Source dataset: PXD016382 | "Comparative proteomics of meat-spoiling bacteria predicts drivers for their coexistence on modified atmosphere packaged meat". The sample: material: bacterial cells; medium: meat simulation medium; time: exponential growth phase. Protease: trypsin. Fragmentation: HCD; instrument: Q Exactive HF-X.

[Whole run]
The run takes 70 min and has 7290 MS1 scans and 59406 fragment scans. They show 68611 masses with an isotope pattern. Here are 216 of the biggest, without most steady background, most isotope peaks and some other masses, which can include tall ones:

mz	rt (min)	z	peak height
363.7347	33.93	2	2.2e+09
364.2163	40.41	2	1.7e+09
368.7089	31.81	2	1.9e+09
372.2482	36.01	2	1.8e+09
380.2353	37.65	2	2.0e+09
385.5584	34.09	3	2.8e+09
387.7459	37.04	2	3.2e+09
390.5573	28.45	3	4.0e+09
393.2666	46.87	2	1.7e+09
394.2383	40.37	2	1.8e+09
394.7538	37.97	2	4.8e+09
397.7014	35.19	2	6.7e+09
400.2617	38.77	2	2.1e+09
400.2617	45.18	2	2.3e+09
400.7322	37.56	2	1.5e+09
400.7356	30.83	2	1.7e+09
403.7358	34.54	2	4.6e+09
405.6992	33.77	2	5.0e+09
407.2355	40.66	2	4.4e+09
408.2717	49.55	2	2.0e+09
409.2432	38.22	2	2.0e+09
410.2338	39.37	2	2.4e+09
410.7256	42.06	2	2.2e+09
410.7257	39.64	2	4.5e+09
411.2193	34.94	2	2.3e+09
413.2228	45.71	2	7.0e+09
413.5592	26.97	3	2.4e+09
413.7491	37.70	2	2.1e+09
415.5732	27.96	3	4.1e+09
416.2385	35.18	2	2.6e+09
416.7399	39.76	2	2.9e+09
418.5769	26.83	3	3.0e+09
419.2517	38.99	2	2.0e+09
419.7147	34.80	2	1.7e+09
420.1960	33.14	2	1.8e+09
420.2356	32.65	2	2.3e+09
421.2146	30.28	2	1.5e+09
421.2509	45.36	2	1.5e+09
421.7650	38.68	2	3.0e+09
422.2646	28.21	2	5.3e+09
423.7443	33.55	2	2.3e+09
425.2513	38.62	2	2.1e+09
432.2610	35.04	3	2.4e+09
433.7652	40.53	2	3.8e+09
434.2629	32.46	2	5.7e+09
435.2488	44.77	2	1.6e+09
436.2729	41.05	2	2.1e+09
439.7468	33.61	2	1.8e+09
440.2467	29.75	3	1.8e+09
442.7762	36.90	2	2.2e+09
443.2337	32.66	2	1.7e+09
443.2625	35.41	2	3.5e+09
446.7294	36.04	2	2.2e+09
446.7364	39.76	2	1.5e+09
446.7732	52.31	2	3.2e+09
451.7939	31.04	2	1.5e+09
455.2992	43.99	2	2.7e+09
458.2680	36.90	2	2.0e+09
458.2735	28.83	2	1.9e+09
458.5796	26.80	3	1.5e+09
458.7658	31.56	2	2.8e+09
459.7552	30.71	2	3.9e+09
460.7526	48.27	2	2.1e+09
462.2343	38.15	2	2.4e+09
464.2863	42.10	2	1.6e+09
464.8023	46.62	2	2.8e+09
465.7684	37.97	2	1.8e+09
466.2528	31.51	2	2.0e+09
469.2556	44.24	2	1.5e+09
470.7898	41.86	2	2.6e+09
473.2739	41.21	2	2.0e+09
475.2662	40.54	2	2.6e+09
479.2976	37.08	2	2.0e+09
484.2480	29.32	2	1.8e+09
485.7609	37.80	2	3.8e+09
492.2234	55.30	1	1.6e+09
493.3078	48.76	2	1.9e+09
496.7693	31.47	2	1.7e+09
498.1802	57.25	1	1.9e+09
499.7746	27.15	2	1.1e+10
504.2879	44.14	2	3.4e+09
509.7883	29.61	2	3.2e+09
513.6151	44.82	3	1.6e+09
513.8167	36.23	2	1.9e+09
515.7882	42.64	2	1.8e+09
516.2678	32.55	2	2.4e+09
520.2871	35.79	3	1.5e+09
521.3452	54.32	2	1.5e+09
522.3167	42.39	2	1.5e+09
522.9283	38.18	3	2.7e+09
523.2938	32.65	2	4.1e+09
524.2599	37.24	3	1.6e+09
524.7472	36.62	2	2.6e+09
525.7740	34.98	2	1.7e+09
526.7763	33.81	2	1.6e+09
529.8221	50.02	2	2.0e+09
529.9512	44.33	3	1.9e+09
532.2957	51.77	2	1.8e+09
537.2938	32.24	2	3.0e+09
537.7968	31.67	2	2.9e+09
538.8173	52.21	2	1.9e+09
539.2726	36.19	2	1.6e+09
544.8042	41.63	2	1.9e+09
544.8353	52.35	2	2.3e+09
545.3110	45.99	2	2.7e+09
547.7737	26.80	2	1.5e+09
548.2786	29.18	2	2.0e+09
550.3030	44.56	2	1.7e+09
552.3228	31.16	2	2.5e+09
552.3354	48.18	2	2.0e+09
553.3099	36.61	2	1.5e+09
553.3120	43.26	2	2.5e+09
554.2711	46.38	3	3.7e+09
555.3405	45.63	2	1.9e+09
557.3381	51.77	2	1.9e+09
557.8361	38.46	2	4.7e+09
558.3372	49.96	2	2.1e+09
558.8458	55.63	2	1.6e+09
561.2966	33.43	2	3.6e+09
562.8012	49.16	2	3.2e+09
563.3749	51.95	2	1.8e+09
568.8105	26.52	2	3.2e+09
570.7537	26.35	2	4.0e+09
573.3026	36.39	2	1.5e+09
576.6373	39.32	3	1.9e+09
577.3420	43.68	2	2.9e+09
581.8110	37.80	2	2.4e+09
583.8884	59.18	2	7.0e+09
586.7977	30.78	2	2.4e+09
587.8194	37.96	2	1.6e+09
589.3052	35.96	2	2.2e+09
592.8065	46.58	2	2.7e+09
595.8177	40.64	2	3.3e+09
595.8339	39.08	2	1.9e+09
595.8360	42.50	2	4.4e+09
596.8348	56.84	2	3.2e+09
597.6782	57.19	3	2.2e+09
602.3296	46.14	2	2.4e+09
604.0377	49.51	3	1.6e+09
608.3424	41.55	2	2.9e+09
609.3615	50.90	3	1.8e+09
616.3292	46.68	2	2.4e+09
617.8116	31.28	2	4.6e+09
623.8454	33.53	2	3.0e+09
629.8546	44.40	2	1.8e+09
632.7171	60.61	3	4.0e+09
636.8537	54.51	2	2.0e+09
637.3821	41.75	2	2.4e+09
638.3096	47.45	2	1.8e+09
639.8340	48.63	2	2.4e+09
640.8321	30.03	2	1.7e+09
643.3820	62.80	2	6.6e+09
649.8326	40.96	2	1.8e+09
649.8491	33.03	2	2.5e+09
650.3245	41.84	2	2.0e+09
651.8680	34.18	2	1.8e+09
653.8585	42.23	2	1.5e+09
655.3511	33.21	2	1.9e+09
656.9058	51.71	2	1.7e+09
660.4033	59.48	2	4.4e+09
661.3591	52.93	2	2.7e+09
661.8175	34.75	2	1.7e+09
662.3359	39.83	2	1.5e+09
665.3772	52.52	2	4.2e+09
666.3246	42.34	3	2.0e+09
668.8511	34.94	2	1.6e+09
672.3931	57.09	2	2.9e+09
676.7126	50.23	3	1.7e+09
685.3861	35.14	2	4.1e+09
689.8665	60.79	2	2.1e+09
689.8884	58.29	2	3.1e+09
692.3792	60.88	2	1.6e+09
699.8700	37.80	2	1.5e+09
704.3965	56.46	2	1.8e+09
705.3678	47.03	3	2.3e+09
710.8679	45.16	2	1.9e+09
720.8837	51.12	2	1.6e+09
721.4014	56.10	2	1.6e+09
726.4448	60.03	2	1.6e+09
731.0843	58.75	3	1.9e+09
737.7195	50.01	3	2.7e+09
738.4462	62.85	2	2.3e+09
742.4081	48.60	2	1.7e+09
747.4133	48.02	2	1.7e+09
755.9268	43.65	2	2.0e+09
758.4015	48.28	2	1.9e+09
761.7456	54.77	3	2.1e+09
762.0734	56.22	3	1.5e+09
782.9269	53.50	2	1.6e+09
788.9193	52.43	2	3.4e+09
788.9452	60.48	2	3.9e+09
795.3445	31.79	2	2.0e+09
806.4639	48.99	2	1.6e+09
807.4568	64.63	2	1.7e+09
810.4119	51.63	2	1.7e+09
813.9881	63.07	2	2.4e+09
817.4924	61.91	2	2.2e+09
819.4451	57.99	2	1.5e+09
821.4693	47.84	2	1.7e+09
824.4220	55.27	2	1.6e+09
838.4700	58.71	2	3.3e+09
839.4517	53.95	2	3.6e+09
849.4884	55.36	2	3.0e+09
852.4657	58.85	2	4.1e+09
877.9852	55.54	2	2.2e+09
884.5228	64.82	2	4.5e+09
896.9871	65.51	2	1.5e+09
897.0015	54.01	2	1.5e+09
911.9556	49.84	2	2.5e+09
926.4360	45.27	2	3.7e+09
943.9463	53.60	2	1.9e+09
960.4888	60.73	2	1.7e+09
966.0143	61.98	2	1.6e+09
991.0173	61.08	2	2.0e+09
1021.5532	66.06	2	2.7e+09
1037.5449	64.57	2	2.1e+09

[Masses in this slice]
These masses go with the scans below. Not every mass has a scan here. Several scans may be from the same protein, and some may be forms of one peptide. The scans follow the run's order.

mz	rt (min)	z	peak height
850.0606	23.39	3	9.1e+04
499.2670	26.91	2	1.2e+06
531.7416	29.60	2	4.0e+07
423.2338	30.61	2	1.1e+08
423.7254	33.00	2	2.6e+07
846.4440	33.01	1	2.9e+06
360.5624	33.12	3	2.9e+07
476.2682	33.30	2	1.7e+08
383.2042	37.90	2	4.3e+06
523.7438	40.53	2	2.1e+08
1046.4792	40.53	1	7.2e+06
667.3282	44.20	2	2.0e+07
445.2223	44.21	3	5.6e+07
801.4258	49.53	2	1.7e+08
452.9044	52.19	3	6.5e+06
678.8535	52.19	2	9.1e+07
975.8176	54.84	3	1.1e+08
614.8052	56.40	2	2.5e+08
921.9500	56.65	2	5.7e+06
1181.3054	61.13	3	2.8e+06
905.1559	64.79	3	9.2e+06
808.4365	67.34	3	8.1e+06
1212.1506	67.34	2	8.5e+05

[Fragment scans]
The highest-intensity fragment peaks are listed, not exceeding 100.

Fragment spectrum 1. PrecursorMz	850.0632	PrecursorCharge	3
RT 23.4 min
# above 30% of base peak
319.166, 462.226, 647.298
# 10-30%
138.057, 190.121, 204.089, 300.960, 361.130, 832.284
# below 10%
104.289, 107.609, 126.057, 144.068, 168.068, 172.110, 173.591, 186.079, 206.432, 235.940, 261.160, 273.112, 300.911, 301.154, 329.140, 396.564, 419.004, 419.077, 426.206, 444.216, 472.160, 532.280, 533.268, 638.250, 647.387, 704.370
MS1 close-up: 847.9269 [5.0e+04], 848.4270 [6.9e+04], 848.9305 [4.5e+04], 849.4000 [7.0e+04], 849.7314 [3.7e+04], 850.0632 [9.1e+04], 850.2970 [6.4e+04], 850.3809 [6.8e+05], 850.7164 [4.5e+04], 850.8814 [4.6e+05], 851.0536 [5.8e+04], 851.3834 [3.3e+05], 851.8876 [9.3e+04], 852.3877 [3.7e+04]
Peak identities: -
Sequence: no reliable match

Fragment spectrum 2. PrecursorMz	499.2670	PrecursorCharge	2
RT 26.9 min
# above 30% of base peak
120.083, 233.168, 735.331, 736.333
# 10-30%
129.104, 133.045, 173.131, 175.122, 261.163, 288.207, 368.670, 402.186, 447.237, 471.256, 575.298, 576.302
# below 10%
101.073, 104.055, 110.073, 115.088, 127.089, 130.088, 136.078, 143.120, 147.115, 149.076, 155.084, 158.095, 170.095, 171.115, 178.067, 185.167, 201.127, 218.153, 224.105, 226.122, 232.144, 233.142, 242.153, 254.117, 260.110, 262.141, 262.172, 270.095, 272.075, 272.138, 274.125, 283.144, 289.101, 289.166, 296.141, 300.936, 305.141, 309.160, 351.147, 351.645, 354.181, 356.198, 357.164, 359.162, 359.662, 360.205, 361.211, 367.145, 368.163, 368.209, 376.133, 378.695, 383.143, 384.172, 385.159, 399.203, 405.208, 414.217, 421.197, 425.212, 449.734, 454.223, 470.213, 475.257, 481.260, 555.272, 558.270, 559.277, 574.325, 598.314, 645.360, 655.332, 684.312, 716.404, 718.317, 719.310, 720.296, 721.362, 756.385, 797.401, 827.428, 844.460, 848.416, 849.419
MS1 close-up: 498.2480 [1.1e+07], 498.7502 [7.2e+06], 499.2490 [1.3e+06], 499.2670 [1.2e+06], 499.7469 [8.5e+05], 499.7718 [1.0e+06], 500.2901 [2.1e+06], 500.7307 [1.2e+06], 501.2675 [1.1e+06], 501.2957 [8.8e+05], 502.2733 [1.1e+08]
Peak identities: 175.122 is y1 +R | 232.144 is y2 +G | 555.272 is y5 +AHN[Deamidated] | 684.312 is y6 +E | 797.401 is y7 +I | 399.203 is y7^2 | 201.127 is b2 +SI | 158.095 is y1-NH3 | 447.237 is y8-NH3^2 | 173.131 is a2 | 110.073 is Imm-H
Sequence: SIIEAHN[Deamidated]GR
Confidence: 25%

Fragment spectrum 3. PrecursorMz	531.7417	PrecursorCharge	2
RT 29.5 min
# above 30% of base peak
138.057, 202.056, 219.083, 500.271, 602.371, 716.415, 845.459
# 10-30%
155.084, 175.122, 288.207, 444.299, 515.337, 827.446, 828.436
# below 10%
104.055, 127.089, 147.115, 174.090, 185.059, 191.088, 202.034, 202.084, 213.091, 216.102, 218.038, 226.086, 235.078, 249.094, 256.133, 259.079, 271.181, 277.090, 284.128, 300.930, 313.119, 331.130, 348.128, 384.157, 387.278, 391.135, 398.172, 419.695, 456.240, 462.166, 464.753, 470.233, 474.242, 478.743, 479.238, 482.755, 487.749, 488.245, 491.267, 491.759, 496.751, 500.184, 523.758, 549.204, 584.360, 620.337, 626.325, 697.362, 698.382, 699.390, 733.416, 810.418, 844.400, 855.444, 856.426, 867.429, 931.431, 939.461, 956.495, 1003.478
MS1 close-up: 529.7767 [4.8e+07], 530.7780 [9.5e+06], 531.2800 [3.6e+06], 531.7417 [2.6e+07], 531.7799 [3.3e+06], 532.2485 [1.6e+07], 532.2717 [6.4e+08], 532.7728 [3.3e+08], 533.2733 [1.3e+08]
Peak identities: 147.115 is y1 +K | 626.325 is y6 | 697.362 is y7 +A | 844.400 is y8 +M[Oxidation] | 931.431 is y9 +S | 219.083 is b2 +MS | 867.429 is y9-CH4SO | 191.088 is a2 | 104.055 is Imm-M
Sequence: MSM[Oxidation]AGFTSSK
Confidence: 90%

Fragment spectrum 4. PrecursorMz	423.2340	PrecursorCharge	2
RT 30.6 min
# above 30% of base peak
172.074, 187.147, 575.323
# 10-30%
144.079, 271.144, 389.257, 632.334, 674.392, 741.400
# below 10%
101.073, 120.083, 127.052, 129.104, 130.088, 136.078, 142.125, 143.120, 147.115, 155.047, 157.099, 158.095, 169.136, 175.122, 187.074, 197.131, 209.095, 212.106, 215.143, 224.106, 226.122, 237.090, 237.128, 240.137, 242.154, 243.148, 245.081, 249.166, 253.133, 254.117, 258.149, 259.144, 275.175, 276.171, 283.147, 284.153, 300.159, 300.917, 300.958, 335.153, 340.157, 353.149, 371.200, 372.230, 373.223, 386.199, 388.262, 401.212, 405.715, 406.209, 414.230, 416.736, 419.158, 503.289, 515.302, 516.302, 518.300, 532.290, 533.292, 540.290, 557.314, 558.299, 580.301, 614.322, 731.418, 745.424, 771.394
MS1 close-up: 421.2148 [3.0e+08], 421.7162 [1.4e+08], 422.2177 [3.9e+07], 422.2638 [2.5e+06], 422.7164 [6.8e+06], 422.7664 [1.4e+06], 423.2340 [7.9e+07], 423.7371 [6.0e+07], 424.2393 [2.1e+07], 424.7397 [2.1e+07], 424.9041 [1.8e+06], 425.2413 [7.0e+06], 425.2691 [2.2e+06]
Peak identities: 175.122 is y1 +R | 276.171 is y2 +T | 389.257 is y3 +L | 518.300 is y4 +E | 575.323 is y5 +G | 674.392 is y6 +V | 731.418 is y7 +G | 172.074 is b2 +NG | 271.144 is b3 +V | 158.095 is y1-NH3 | 259.144 is y2-NH3 | 372.230 is y3-NH3 | 557.314 is y5-H2O | 558.299 is y5-NH3 | 155.047 is b2-NH3 | 253.133 is b3-H2O | 254.117 is b3-NH3 | 144.079 is a2 | 243.148 is a3 | 414.230 is parent-H2O^2 | 129.104 is int(GV-CO) | 157.099 is int(GV) | 187.074 is int(GE) | 187.147 is int(LT-CO) | 197.131 is int(LT-H2O) | 215.143 is int(LT) | 300.159 is int(GEL) | 401.212 is int(GELT)
Sequence: NGVGELTR
Confidence: 99%

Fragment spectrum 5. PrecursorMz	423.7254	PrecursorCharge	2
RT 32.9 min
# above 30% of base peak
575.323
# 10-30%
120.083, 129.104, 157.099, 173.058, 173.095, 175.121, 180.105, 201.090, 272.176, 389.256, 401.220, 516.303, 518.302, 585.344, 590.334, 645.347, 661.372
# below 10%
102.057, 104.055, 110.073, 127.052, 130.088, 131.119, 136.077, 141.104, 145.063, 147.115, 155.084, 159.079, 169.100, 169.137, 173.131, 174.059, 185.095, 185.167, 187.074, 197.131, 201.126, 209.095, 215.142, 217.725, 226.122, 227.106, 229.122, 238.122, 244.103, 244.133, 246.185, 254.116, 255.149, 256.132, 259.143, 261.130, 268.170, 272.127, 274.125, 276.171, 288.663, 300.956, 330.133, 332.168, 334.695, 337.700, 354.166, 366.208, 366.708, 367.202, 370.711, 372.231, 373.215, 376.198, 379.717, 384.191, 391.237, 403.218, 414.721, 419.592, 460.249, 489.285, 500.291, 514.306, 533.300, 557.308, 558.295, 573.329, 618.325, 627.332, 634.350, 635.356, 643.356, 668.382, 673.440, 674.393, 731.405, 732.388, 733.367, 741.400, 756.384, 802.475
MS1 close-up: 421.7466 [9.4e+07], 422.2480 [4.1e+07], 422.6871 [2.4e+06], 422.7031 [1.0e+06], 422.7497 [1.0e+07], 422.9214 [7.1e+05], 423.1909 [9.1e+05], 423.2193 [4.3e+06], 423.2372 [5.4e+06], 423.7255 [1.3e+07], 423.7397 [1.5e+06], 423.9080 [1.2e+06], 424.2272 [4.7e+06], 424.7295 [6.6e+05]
Relative to scan 4, this peptide measures about 0.98 Da heavier. Recurring here: scan 4's y1, y2, y3, y4, y5 and y6. Moved by the same mass: that scan's b2 to 173.058, b3 to 272.127.
Peak identities: 175.121 is y1 +R | 276.171 is y2 +T | 389.256 is y3 +L | 518.302 is y4 +E | 575.323 is y5 +G | 674.393 is y6 +V | 337.700 is y6^2 | 366.208 is y7^2 +G | 173.058 is b2 +N[Deamidated]G | 272.127 is b3 +V | 259.143 is y2-NH3 | 372.231 is y3-NH3 | 500.291 is y4-H2O | 557.308 is y5-H2O | 558.295 is y5-NH3 | 254.116 is b3-H2O | 145.063 is a2 | 244.133 is a3 | 414.721 is parent-H2O^2 | 102.057 is Imm-E
Sequence: N[Deamidated]GVGELTR
Confidence: 98%

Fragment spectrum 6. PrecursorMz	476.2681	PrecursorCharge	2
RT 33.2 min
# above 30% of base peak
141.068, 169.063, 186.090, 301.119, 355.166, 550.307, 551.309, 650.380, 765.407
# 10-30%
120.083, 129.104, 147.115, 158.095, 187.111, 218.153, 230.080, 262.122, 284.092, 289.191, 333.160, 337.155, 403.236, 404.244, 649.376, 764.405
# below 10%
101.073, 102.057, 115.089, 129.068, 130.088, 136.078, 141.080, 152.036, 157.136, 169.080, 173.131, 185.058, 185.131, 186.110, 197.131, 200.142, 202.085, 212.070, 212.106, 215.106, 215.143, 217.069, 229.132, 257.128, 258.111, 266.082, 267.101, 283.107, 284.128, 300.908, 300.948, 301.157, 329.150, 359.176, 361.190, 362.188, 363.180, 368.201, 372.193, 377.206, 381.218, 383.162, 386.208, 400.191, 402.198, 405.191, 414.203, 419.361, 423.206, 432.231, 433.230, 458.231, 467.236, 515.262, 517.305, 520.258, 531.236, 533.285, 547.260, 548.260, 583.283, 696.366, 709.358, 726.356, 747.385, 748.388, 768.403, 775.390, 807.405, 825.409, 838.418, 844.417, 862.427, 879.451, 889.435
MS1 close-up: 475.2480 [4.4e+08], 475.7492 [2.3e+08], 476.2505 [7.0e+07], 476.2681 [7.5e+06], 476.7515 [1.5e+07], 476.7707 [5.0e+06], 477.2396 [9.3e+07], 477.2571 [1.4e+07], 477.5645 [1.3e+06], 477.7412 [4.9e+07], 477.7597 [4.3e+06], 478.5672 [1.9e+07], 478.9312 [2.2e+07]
Peak identities: -
Sequence: none found

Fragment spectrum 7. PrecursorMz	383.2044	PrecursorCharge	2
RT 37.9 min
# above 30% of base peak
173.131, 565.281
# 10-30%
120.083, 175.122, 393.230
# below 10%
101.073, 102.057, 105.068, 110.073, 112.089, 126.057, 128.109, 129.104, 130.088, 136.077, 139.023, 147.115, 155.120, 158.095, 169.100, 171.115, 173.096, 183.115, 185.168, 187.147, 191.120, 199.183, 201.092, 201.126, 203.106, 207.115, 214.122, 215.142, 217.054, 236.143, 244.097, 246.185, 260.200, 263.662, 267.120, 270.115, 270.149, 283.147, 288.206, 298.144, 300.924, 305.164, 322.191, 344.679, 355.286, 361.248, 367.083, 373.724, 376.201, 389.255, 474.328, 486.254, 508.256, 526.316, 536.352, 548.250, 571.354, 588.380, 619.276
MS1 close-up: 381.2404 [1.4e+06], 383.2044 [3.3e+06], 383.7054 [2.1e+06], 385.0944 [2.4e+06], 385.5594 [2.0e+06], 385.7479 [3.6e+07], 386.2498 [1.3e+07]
Peak identities: 175.122 is y1 +R | 322.191 is y2 +F | 393.230 is y3 +A | 508.256 is y4 +D | 565.281 is y5 +G | 283.147 is y5^2 | 201.126 is b2 +SI | 158.095 is y1-NH3 | 305.164 is y2-NH3 | 376.201 is y3-NH3 | 548.250 is y5-NH3 | 183.115 is b2-H2O | 173.131 is a2 | 171.115 is int(IG) | 244.097 is int(GDA) | 112.089 is Imm-R-NH3 | 120.083 is Imm-F
Sequence: SIGDAFR
Confidence: 99%

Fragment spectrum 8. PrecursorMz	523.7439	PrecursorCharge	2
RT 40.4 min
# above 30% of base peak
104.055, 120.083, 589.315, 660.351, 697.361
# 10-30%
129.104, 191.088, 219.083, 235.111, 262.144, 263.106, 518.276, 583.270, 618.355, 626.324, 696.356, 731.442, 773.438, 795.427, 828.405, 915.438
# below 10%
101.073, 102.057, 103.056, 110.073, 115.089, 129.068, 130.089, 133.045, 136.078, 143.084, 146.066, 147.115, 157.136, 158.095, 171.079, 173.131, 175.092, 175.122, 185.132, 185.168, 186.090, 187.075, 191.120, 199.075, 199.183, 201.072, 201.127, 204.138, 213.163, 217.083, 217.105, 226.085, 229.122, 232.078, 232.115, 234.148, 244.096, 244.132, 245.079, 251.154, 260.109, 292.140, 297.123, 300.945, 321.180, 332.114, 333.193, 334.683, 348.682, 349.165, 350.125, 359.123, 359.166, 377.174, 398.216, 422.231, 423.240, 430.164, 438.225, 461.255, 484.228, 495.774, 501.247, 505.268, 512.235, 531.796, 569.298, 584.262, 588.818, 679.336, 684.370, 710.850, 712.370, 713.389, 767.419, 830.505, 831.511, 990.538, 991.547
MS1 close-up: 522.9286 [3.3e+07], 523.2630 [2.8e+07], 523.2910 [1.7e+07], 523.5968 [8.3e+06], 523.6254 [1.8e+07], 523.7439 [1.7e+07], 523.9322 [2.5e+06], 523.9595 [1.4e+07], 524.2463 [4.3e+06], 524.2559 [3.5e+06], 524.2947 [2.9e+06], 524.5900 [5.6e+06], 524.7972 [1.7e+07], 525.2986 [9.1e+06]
Compared with scan 3, this peptide measures about 16.00 Da lighter. Shared peaks include scan 3's b2, y1, y6 and y7. Moved by the same mass: that scan's y8 to 828.405, y9 to 915.438.
Peak identities: 147.115 is y1 +K | 234.148 is y2 +S | 321.180 is y3 +S | 422.231 is y4 +T | 569.298 is y5 +F | 626.324 is y6 +G | 697.361 is y7 +A | 828.405 is y8 +M | 915.438 is y9 +S | 219.083 is b2 +MS | 350.125 is b3 +M | 129.104 is y1-H2O | 130.089 is y1-NH3 | 201.072 is b2-H2O | 332.114 is b3-H2O | 191.088 is a2 | 260.109 is int(MAG) | 104.055 is Imm-M | 120.083 is Imm-F
Sequence: MSMAGFTSSK
Confidence: 99%
Apparently also in the isolation window: FDENAC[Carbamidomethyl]VIIKDDK, charge 3, m/z 522.93; its peaks: 262.144 is y2 | 263.106 is b2 | 377.174 is y3 | 505.268 is y4 | 618.355 is y5 | 731.442 is y6 | 830.505 is y7 | 990.538 is y8

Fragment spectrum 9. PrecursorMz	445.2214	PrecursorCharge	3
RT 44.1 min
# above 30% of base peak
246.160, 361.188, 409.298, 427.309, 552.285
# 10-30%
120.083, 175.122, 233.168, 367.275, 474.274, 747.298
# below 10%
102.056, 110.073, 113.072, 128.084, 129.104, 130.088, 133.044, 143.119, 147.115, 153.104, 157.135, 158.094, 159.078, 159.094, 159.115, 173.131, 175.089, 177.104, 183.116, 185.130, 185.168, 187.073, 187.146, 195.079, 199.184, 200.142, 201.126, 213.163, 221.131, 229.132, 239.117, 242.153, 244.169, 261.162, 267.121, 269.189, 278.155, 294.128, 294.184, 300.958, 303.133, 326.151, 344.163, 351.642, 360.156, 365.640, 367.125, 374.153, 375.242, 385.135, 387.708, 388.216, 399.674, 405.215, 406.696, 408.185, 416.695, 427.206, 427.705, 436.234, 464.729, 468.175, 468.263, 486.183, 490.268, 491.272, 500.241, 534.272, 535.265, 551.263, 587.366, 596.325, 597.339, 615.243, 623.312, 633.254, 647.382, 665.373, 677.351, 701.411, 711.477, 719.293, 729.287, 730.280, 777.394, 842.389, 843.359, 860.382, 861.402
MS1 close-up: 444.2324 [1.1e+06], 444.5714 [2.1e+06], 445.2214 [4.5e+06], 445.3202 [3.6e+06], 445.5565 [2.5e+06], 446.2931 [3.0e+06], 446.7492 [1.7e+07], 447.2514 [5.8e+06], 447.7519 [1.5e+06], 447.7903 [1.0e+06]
Peak identities: 175.122 is y1 +R | 246.160 is y2 +A | 361.188 is y3 +D | 474.274 is y4 +L | 294.184 is y5^2 +L | 701.411 is y6 +N | 385.135 is b3 +C[Carbamidomethyl]SH | 486.183 is b4 +T | 633.254 is b5 +F | 747.298 is b6 +N | 374.153 is b6^2 | 860.382 is b7 +L | 158.094 is y1-NH3 | 229.132 is y2-NH3 | 344.163 is y3-NH3 | 367.125 is b3-H2O | 468.175 is b4-H2O | 615.243 is b5-H2O | 729.287 is b6-H2O | 365.640 is b6-NH3^2 | 843.359 is b7-NH3 | 133.044 is a1 | 326.151 is int(SHT) | 110.073 is Imm-H | 120.083 is Imm-F
Sequence: C[Carbamidomethyl]SHTFNLLDAR
Confidence: 99%

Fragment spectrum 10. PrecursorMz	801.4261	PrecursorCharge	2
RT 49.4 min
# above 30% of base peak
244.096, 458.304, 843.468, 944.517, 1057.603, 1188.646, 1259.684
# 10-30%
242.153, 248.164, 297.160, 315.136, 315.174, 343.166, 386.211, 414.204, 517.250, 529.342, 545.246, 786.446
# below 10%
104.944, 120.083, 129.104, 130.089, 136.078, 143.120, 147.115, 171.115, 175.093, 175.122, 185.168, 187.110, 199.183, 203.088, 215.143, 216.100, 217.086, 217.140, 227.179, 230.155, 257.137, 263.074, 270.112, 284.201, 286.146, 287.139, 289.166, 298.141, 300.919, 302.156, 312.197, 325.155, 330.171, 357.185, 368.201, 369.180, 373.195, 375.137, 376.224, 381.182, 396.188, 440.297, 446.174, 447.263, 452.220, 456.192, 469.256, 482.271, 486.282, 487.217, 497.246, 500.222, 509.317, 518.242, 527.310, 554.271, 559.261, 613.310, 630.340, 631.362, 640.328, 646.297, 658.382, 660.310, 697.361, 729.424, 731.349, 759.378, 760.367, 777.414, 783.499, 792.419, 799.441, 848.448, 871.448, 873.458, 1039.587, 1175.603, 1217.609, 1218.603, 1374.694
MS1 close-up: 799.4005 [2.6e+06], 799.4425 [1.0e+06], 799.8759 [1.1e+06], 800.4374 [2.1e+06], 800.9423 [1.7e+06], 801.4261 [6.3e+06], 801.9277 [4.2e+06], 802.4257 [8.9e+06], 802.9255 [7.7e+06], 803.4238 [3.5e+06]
Peak identities: 147.115 is y1 +K | 248.164 is y2 +T | 458.304 is y4 +PI | 529.342 is y5 +A | 658.382 is y6 +E | 729.424 is y7 +A | 786.446 is y8 +G | 843.468 is y9 +G | 944.517 is y10 +T | 1057.603 is y11 +I | 1188.646 is y12 +M | 1259.684 is y13 +A | 630.340 is y13^2 | 244.096 is b3 +GDA | 343.166 is b4 +V | 414.204 is b5 +A | 545.246 is b6 +M | 759.378 is b8 +IT | 129.104 is y1-H2O | 130.089 is y1-NH3 | 230.155 is y2-H2O | 440.297 is y4-H2O | 1039.587 is y11-H2O | 325.155 is b4-H2O | 216.100 is a3 | 386.211 is a5 | 517.250 is a6 | 792.419 is parent-H2O^2 | 143.120 is int(AV-CO) | 171.115 is int(AV) | 175.093 is int(AM-CO) | 203.088 is int(AM) | 215.143 is int(IT) | 242.153 is int(AVA) | 286.146 is int(DAV) | 287.139 is int(TGGA) | 298.141 is int(EAP) | 302.156 is int(VAM) | 312.197 is int(PIT) | 315.136 is int(GGAE) | 357.185 is int(DAVA) | 369.180 is int(AEAP) | 373.195 is int(AVAM)
Sequence: GDAVAMITGGAEAPITK
Confidence: 99%

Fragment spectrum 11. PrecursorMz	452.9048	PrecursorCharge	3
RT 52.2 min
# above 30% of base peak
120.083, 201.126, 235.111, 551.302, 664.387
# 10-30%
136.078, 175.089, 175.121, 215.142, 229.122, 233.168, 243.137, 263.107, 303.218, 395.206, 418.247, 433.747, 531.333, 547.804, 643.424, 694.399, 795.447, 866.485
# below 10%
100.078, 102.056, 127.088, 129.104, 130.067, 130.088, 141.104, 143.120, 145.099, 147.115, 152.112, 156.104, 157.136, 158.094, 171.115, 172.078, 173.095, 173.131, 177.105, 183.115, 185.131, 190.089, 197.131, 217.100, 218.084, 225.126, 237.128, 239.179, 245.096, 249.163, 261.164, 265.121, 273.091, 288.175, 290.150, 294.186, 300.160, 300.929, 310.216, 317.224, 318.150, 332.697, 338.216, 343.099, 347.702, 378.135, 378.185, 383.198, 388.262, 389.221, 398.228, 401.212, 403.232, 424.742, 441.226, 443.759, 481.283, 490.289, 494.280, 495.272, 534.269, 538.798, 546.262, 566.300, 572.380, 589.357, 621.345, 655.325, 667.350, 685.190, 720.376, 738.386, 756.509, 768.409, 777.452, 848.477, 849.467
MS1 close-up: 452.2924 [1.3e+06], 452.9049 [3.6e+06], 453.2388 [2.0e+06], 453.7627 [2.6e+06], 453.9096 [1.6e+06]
Peak identities: 147.115 is y1 +K | 303.218 is y2 +R | 152.112 is y2^2 | 418.247 is y3 +D | 531.333 is y4 +I | 694.399 is y5 +Y | 347.702 is y5^2 | 795.447 is y6 +T | 398.228 is y6^2 | 866.485 is y7 +A | 433.747 is y7^2 | 490.289 is y8^2 +I | 547.804 is y9^2 +D | 621.345 is y10^2 +F | 263.107 is b2 +DF | 378.135 is b3 +D | 129.104 is y1-H2O | 130.088 is y1-NH3 | 389.221 is y6-H2O^2 | 848.477 is y7-H2O | 849.467 is y7-NH3 | 424.742 is y7-H2O^2 | 481.283 is y8-H2O^2 | 538.798 is y9-H2O^2 | 245.096 is b2-H2O | 235.111 is a2 | 145.099 is int(AT-CO) | 157.136 is int(IA-CO) | 173.095 is int(AT) | 185.131 is int(IA) | 201.126 is int(DI-CO) | 229.122 is int(DI) | 237.128 is int(TY-CO) | 265.121 is int(TY) | 300.160 is int(DIA) | 401.212 is int(DIAT) | 120.083 is Imm-F | 136.078 is Imm-Y
Sequence: DFDIATYIDRK
Confidence: 99%

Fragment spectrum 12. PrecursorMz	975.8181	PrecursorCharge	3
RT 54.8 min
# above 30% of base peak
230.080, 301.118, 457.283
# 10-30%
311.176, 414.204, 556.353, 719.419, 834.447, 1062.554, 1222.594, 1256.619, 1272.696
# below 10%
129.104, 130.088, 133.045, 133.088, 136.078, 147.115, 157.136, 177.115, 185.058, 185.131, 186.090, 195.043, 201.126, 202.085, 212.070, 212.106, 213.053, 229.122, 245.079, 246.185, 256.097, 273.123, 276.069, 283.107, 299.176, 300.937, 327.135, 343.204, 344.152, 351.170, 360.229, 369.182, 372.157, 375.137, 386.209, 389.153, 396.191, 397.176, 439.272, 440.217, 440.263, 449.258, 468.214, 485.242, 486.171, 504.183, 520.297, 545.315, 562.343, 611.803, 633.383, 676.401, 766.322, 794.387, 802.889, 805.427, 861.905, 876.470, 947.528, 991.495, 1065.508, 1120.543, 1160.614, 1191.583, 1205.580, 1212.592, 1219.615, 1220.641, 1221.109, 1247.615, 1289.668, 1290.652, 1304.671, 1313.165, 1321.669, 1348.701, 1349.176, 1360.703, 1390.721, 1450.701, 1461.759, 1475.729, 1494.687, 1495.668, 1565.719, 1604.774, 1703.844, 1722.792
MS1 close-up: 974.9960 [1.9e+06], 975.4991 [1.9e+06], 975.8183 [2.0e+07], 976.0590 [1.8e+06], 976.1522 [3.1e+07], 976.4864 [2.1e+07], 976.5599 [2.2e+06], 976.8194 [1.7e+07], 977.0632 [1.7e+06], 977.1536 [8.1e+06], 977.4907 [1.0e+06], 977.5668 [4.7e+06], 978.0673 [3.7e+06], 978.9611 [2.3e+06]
Peak identities: 147.115 is y1 +K | 246.185 is y2 +V | 360.229 is y3 +N | 457.283 is y4 +P | 556.353 is y5 +V | 719.419 is y6 +Y | 834.447 is y7 +D | 947.528 is y8 +L | 1062.554 is y9 +D | 1222.594 is y10 +C[Carbamidomethyl] | 611.803 is y10^2 | 1321.669 is y11 +V | 1450.701 is y12 +E | 1065.508 is y18^2 | 1221.109 is y21^2 +PTI | 1256.619 is y22^2 +A | 1313.165 is y23^2 +I | 230.080 is b2 +DN | 301.118 is b3 +A | 414.204 is b4 +I | 485.242 is b5 +A | 1160.614 is b11 | 1289.668 is b12 +E | 1360.703 is b13 +A | 1475.729 is b14 +D | 1604.774 is b15 +E | 802.889 is b15^2 | 1703.844 is b16 +V | 129.104 is y1-H2O | 130.088 is y1-NH3 | 343.204 is y3-NH3 | 439.272 is y4-H2O | 1212.592 is y21-NH3^2 | 1247.615 is y22-H2O^2 | 212.070 is b2-H2O | 213.053 is b2-NH3 | 283.107 is b3-H2O | 396.191 is b4-H2O | 397.176 is b4-NH3 | 468.214 is b5-NH3 | 794.387 is b15-NH3^2 | 202.085 is a2 | 273.123 is a3 | 386.209 is a4 | 157.136 is int(AI-CO) | 185.131 is int(AI) | 186.090 is int(NA) | 201.126 is int(EV-CO) | 212.106 is int(PN) | 229.122 is int(EV) | 245.079 is int(DE) | 276.069 is int(C[Carbamidomethyl]D) | 299.176 is int(NAI) | 311.176 is int(VPN) | 344.152 is int(DEV) | 375.137 is int(VC[Carbamidomethyl]D) | 389.153 is int(EVC[Carbamidomethyl]) | 449.258 is int(PTIH) | 504.183 is int(DEVC[Carbamidomethyl]) | 562.343 is int(PTIHL) | 133.045 is Imm-C(cam) | 136.078 is Imm-Y
Sequence: DNAIAPTIHLNEADEVC[Carbamidomethyl]DLDYVPNVK
Confidence: 99%

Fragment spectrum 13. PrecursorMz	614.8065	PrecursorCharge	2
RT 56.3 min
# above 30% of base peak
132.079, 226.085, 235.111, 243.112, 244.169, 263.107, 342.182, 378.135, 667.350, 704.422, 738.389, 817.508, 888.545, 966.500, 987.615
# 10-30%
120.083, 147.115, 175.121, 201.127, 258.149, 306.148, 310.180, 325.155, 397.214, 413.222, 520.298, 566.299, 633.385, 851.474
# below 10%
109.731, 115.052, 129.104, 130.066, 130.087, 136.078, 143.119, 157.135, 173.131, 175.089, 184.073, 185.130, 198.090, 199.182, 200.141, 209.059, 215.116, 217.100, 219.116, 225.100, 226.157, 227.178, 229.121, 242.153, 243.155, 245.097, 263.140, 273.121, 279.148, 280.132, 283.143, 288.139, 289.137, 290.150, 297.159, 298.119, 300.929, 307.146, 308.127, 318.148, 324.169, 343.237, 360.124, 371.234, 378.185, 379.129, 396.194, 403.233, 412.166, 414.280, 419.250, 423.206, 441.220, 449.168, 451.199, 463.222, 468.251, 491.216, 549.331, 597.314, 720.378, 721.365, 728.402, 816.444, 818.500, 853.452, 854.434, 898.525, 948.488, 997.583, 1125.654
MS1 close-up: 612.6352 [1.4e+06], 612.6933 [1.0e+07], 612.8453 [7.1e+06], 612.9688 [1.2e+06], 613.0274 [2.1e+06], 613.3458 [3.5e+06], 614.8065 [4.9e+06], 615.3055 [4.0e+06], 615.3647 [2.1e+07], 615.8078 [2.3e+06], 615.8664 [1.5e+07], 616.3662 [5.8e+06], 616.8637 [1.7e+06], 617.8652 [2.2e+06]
Compared with scan 11, this peptide measures about 128.09 Da lighter. Shared peaks include that scan's b2 and b3. Moved by the same mass: that scan's y2 to 175.121 (y1 here), y3 to 290.150 (y2 here), y4 to 403.233 (y3 here), y5 to 566.299 (y4 here), y6 to 667.350 (y5 here).
Peak identities: 175.121 is y1 +R | 290.150 is y2 +D | 403.233 is y3 +I | 566.299 is y4 +Y | 667.350 is y5 +T | 738.389 is y6 +A | 851.474 is y7 +I | 966.500 is y8 +D | 263.107 is b2 +DF | 378.135 is b3 +D | 491.216 is b4 +I | 273.121 is y2-NH3 | 720.378 is y6-H2O | 721.365 is y6-NH3 | 948.488 is y8-H2O | 245.097 is b2-H2O | 360.124 is b3-H2O | 235.111 is a2 | 463.222 is a4 | 120.083 is Imm-F | 136.078 is Imm-Y
Sequence: DFDIATYIDR
Confidence: 99%
Apparently also in the isolation window: NQVAIALTLMR, charge 2, m/z 615.37; its peaks: 243.112 is b2 | 342.182 is b3 | 413.222 is b4 | 419.250 is y3 | 520.298 is y4 | 633.385 is y5 | 704.422 is y6 | 817.508 is y7 | 888.545 is y8 | 987.615 is y9

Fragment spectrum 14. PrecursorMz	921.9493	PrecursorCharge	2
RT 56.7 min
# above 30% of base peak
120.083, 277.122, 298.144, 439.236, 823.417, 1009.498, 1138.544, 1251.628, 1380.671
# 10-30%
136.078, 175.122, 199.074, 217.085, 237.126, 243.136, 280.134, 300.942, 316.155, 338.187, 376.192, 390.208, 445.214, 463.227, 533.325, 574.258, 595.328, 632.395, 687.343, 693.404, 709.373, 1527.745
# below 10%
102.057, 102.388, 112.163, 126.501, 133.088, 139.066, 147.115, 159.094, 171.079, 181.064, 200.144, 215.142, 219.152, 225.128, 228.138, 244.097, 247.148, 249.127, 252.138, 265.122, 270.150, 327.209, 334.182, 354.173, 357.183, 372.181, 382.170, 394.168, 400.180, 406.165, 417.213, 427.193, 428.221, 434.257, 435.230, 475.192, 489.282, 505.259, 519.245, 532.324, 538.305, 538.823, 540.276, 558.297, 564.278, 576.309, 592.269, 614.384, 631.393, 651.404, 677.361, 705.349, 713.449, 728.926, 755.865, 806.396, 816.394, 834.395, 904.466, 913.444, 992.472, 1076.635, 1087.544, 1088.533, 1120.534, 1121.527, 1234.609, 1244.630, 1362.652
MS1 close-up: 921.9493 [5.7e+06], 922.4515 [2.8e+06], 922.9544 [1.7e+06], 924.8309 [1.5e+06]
Peak identities: 175.122 is y1 +R | 338.187 is y2 +Y | 439.236 is y3 +T | 538.305 is y4 +V | 595.328 is y5 +G | 709.373 is y6 +N | 823.417 is y7 +N | 1009.498 is y8 +W | 1138.544 is y9 +E | 1251.628 is y10 +L | 1380.671 is y11 +E | 1527.745 is y12 +F | 217.085 is b2 +ES | 316.155 is b3 +V | 463.227 is b4 +F | 592.269 is b5 +E | 705.349 is b6 +L | 834.395 is b7 +E | 806.396 is y7-NH3 | 992.472 is y8-NH3 | 1120.534 is y9-H2O | 1121.527 is y9-NH3 | 1234.609 is y10-NH3 | 1362.652 is y11-H2O | 755.865 is y12-NH3^2 | 199.074 is b2-H2O | 298.144 is b3-H2O | 445.214 is b4-H2O | 574.258 is b5-H2O | 687.343 is b6-H2O | 816.394 is b7-H2O | 102.057 is a1 | 435.230 is a4 | 564.278 is a5 | 677.361 is a6 | 913.444 is parent-NH3^2 | 215.142 is int(EL-CO) | 219.152 is int(VF-CO) | 225.128 is int(EL-H2O) | 237.126 is int(TY-CO) | 243.136 is int(EL) | 247.148 is int(VF) | 249.127 is int(FE-CO) | 265.122 is int(TY) | 277.122 is int(FE) | 334.182 is int(SVF) | 354.173 is int(ELE-H2O) | 372.181 is int(ELE) | 376.192 is int(VFE) | 390.208 is int(FEL) | 120.083 is Imm-F | 136.078 is Imm-Y | 159.094 is Imm-W
Sequence: ESVFELEWNNGVTYR
Confidence: 99%

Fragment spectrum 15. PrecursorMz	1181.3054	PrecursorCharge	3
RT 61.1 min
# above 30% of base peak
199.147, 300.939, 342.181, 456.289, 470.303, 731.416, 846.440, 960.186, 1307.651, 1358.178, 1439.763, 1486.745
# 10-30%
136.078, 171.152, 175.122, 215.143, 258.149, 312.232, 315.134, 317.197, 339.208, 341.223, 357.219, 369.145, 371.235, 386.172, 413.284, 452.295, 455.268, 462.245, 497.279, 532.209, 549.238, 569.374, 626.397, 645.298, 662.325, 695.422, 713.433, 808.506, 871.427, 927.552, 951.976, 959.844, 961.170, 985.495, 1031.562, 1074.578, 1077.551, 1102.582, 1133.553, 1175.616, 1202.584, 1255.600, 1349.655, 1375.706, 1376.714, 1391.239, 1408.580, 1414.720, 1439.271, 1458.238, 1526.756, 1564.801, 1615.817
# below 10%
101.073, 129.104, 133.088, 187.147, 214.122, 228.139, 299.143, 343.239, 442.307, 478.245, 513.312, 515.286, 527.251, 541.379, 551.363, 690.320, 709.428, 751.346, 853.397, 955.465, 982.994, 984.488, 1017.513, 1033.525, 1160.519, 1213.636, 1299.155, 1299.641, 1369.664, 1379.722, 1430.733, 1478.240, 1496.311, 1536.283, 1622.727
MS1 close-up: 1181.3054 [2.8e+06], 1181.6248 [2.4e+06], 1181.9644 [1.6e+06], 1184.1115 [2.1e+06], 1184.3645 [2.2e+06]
Peak identities: 175.122 is y1 +R | 731.416 is y7 | 846.440 is y8 +N[Deamidated] | 1031.562 is y10 +GK | 1102.582 is y11 +A | 1202.584 is y23^2 | 1307.651 is y25^2 +PL | 1358.178 is y26^2 +T | 1414.720 is y27^2 +I | 1458.238 is y28^2 +S | 1486.745 is y29^2 +G | 1536.283 is y30^2 +V | 1564.801 is y31^2 +G | 199.147 is b2 +VV | 312.232 is b3 +I | 413.284 is b4 +T | 470.303 is b5 +G | 569.374 is b6 +V | 626.397 is b7 +G | 713.433 is b8 +S | 927.552 is b10 +IT | 1299.155 is y25-NH3^2 | 1349.655 is y26-NH3^2 | 1478.240 is y29-NH3^2 | 452.295 is b5-H2O | 551.363 is b6-H2O | 695.422 is b8-H2O | 808.506 is b9-H2O | 171.152 is a2 | 442.307 is a5 | 541.379 is a6 | 214.122 is int(GVG) | 258.149 is int(TGV) | 315.134 is int(ENA) | 357.219 is int(VGSI) | 371.235 is int(VITG) | 532.209 is int(EESW)
Sequence: VVITGVGSITPLGNTAEESWENALAGKN[Deamidated]GVGELTR selected as M+1
Confidence: 90%

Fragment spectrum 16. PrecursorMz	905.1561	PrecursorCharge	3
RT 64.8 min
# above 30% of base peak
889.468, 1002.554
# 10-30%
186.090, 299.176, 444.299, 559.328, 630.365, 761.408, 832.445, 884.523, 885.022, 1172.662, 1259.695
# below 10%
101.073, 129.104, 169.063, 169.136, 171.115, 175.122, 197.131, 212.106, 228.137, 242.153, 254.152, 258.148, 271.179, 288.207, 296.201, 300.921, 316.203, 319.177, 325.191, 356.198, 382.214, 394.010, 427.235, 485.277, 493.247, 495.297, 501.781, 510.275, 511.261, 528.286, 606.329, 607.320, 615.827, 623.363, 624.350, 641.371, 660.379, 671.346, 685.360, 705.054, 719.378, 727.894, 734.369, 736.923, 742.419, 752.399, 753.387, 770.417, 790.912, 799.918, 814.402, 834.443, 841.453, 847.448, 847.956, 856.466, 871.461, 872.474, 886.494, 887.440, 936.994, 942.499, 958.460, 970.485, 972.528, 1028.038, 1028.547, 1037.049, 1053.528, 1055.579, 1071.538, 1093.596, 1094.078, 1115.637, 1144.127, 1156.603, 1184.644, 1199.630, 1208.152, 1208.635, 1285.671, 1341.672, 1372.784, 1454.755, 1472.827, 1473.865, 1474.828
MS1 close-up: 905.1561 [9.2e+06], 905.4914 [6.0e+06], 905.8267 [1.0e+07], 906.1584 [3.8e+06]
Peak identities: 175.122 is y1 +R | 288.207 is y2 +I | 444.299 is y4 +GV | 559.328 is y5 +D | 630.365 is y6 +A | 761.408 is y7 +M | 832.445 is y8 +A | 889.468 is y9 +G | 1002.554 is y10 +L | 501.781 is y10^2 | 1115.637 is y11 +L | 1172.662 is y12 +G | 1259.695 is y13 +S | 1372.784 is y14 +L | 972.528 is y19^2 | 1037.049 is y20^2 +E | 1093.596 is y21^2 +I | 1144.127 is y22^2 +T | 1208.152 is y23^2 +Q | 186.090 is b2 +AN | 299.176 is b3 +I | 427.235 is b4 +Q | 528.286 is b5 +T | 641.371 is b6 +I | 770.417 is b7 +E | 841.453 is b8 +A | 607.320 is b11^2 +EKD | 1341.672 is b12 +Q | 671.346 is b12^2 | 727.894 is b13^2 +L | 799.918 is b15^2 +SG | 856.466 is b16^2 +L | 871.461 is y9-H2O | 1028.038 is y20-H2O^2 | 1028.547 is y20-NH3^2 | 1199.630 is y23-NH3^2 | 169.063 is b2-NH3 | 510.275 is b5-H2O | 511.261 is b5-NH3 | 623.363 is b6-H2O | 624.350 is b6-NH3 | 752.399 is b7-H2O | 753.387 is b7-NH3 | 719.378 is b13-NH3^2 | 790.912 is b15-H2O^2 | 847.448 is b16-H2O^2 | 271.179 is a3 | 742.419 is a7 | 171.115 is int(GL) | 228.137 is int(NI) | 242.153 is int(IQ) | 258.148 is int(EK) | 356.198 is int(NIQ) | 485.277 is int(KDQL) | 101.073 is Imm-Q | 847.956 is b16-H2O^2 iso1
Sequence: ANIQTIEAEKDQLSGLLGAMADGVIR
Confidence: 99%

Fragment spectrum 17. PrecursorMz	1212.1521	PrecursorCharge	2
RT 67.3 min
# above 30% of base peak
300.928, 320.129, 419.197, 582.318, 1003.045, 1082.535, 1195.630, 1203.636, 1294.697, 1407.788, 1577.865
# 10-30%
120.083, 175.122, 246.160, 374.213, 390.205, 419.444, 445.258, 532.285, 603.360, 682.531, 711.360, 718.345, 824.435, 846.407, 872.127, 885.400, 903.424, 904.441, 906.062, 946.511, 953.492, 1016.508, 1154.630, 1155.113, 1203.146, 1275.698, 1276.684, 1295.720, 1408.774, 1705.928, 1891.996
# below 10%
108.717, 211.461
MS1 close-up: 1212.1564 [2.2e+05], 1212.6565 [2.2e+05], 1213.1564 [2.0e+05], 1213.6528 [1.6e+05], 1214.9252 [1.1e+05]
Peak identities: 175.122 is y1 +R | 246.160 is y2 +A | 374.213 is y3 +Q | 445.258 is y4 +A | 582.318 is y5 +H | 711.360 is y6 +E | 824.435 is y7 +L | 953.492 is y8 +E | 1082.535 is y9 +E | 1195.630 is y10 +I | 1294.697 is y11 +V | 1407.788 is y12 +L | 1577.865 is y14 +GI | 1705.928 is y16 +GA | 1891.996 is y18 +GE | 946.511 is y18^2 | 1003.045 is y19^2 +I | 1154.630 is y22^2 +GFV | 320.129 is b3 +DGF | 419.197 is b4 +V | 532.285 is b5 +I | 718.345 is b7 +GE | 846.407 is b9 +GA | 903.424 is b10 +G | 1016.508 is b11 +I | 1276.684 is y11-H2O | 885.400 is b10-H2O | 1203.146 is parent-H2O^2 | 1203.636 is parent-NH3^2 | 120.083 is Imm-F
Sequence: DGFVIGEGAGILVIEELEHAQAR
Confidence: 99%

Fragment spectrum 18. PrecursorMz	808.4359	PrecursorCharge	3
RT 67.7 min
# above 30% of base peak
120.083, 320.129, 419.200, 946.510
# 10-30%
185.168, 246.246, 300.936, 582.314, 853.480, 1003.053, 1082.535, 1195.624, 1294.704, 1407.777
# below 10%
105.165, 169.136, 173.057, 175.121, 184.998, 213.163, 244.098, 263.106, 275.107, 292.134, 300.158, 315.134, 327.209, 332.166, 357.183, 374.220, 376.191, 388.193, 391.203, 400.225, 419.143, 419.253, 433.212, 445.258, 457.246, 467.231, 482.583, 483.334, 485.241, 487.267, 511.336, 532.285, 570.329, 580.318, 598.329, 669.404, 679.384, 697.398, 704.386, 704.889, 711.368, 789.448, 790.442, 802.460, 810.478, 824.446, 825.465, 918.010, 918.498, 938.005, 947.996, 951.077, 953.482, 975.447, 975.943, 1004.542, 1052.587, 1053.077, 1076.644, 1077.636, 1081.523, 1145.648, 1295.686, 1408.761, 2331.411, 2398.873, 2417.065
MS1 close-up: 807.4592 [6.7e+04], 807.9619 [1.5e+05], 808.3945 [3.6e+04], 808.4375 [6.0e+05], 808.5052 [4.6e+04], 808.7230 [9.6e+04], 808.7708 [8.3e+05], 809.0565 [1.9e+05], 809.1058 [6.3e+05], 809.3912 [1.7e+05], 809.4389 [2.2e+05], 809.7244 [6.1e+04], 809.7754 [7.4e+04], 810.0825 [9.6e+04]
The same neutral mass as scan 17, in a different charge state and at about the same time. The peaks in common include scan 17's y6, y7, y9, y10, y11, y12, y18^2 and y19^2.
Peak identities: 175.121 is y1 +R | 374.220 is y3 +QA | 445.258 is y4 +A | 582.314 is y5 +H | 711.368 is y6 +E | 824.446 is y7 +L | 1082.535 is y9 +EE | 1195.624 is y10 +I | 1294.704 is y11 +V | 1407.777 is y12 +L | 704.386 is y12^2 | 789.448 is y14^2 +GI | 853.480 is y16^2 +GA | 946.510 is y18^2 +GE | 1003.053 is y19^2 +I | 1052.587 is y20^2 +V | 173.057 is b2 +DG | 320.129 is b3 +F | 419.200 is b4 +V | 532.285 is b5 +I | 938.005 is y18-NH3^2 | 292.134 is a3 | 391.203 is a4 | 185.168 is int(VI-CO) | 213.163 is int(VI) | 244.098 is int(GEG) | 300.158 is int(IGE) | 315.134 is int(GEGA) | 357.183 is int(IGEG) | 120.083 is Imm-F | 704.889 is y12^2 iso1
Sequence: DGFVIGEGAGILVIEELEHAQAR
Confidence: 99%

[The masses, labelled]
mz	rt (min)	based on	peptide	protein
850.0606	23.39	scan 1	unknown	-
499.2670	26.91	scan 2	SIIEAHN[Deamidated]GR (only a guess)	histidine kinase (A0A1D2KP12), if the peptide is right
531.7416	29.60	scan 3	MSM[Oxidation]AGFTSSK	fabF
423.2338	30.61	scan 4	NGVGELTR	fabF
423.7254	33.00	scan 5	N[Deamidated]GVGELTR	fabF
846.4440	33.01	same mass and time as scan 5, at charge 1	N[Deamidated]GVGELTR	fabF
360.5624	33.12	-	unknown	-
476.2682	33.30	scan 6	unknown	-
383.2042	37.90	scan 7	SIGDAFR	fabF
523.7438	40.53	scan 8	MSMAGFTSSK	fabF
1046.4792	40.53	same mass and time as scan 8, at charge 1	MSMAGFTSSK	fabF
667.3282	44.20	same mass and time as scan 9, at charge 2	C[Carbamidomethyl]SHTFNLLDAR	glyQ
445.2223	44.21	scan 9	C[Carbamidomethyl]SHTFNLLDAR	glyQ
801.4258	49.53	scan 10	GDAVAMITGGAEAPITK	fabF
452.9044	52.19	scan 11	DFDIATYIDRK	fabF
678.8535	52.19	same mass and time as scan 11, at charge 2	DFDIATYIDRK	fabF
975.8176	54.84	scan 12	DNAIAPTIHLNEADEVC[Carbamidomethyl]DLDYVPNVK	fabF
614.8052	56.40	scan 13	DFDIATYIDR	fabF
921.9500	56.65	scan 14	ESVFELEWNNGVTYR	glyQ
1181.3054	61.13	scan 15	VVITGVGSITPLGNTAEESWENALAGKN[Deamidated]GVGELTR selected as M+1	fabF
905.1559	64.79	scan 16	ANIQTIEAEKDQLSGLLGAMADGVIR	histidine kinase (A0A1D2KP12)
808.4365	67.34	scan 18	DGFVIGEGAGILVIEELEHAQAR	fabF
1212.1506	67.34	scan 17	DGFVIGEGAGILVIEELEHAQAR	fabF

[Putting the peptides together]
- Scans 3, 4, 5, 7, 8, 10, 11, 12, 13, 15, 17 and 18: 9 peptides of 3-oxoacyl-[acyl-carrier-protein] synthase 2 (fabF, A0A1D2KUI8). These scans cover residues 5-39, 55-65, 169-175, 180-206, 226-248 and 358-383 of its 412 residues.
- Scans 9 and 14: 2 peptides of Glycine--tRNA ligase alpha subunit (glyQ, A0A1D2K7X4). These scans cover residues 172-186 and 239-249 of its 291 residues.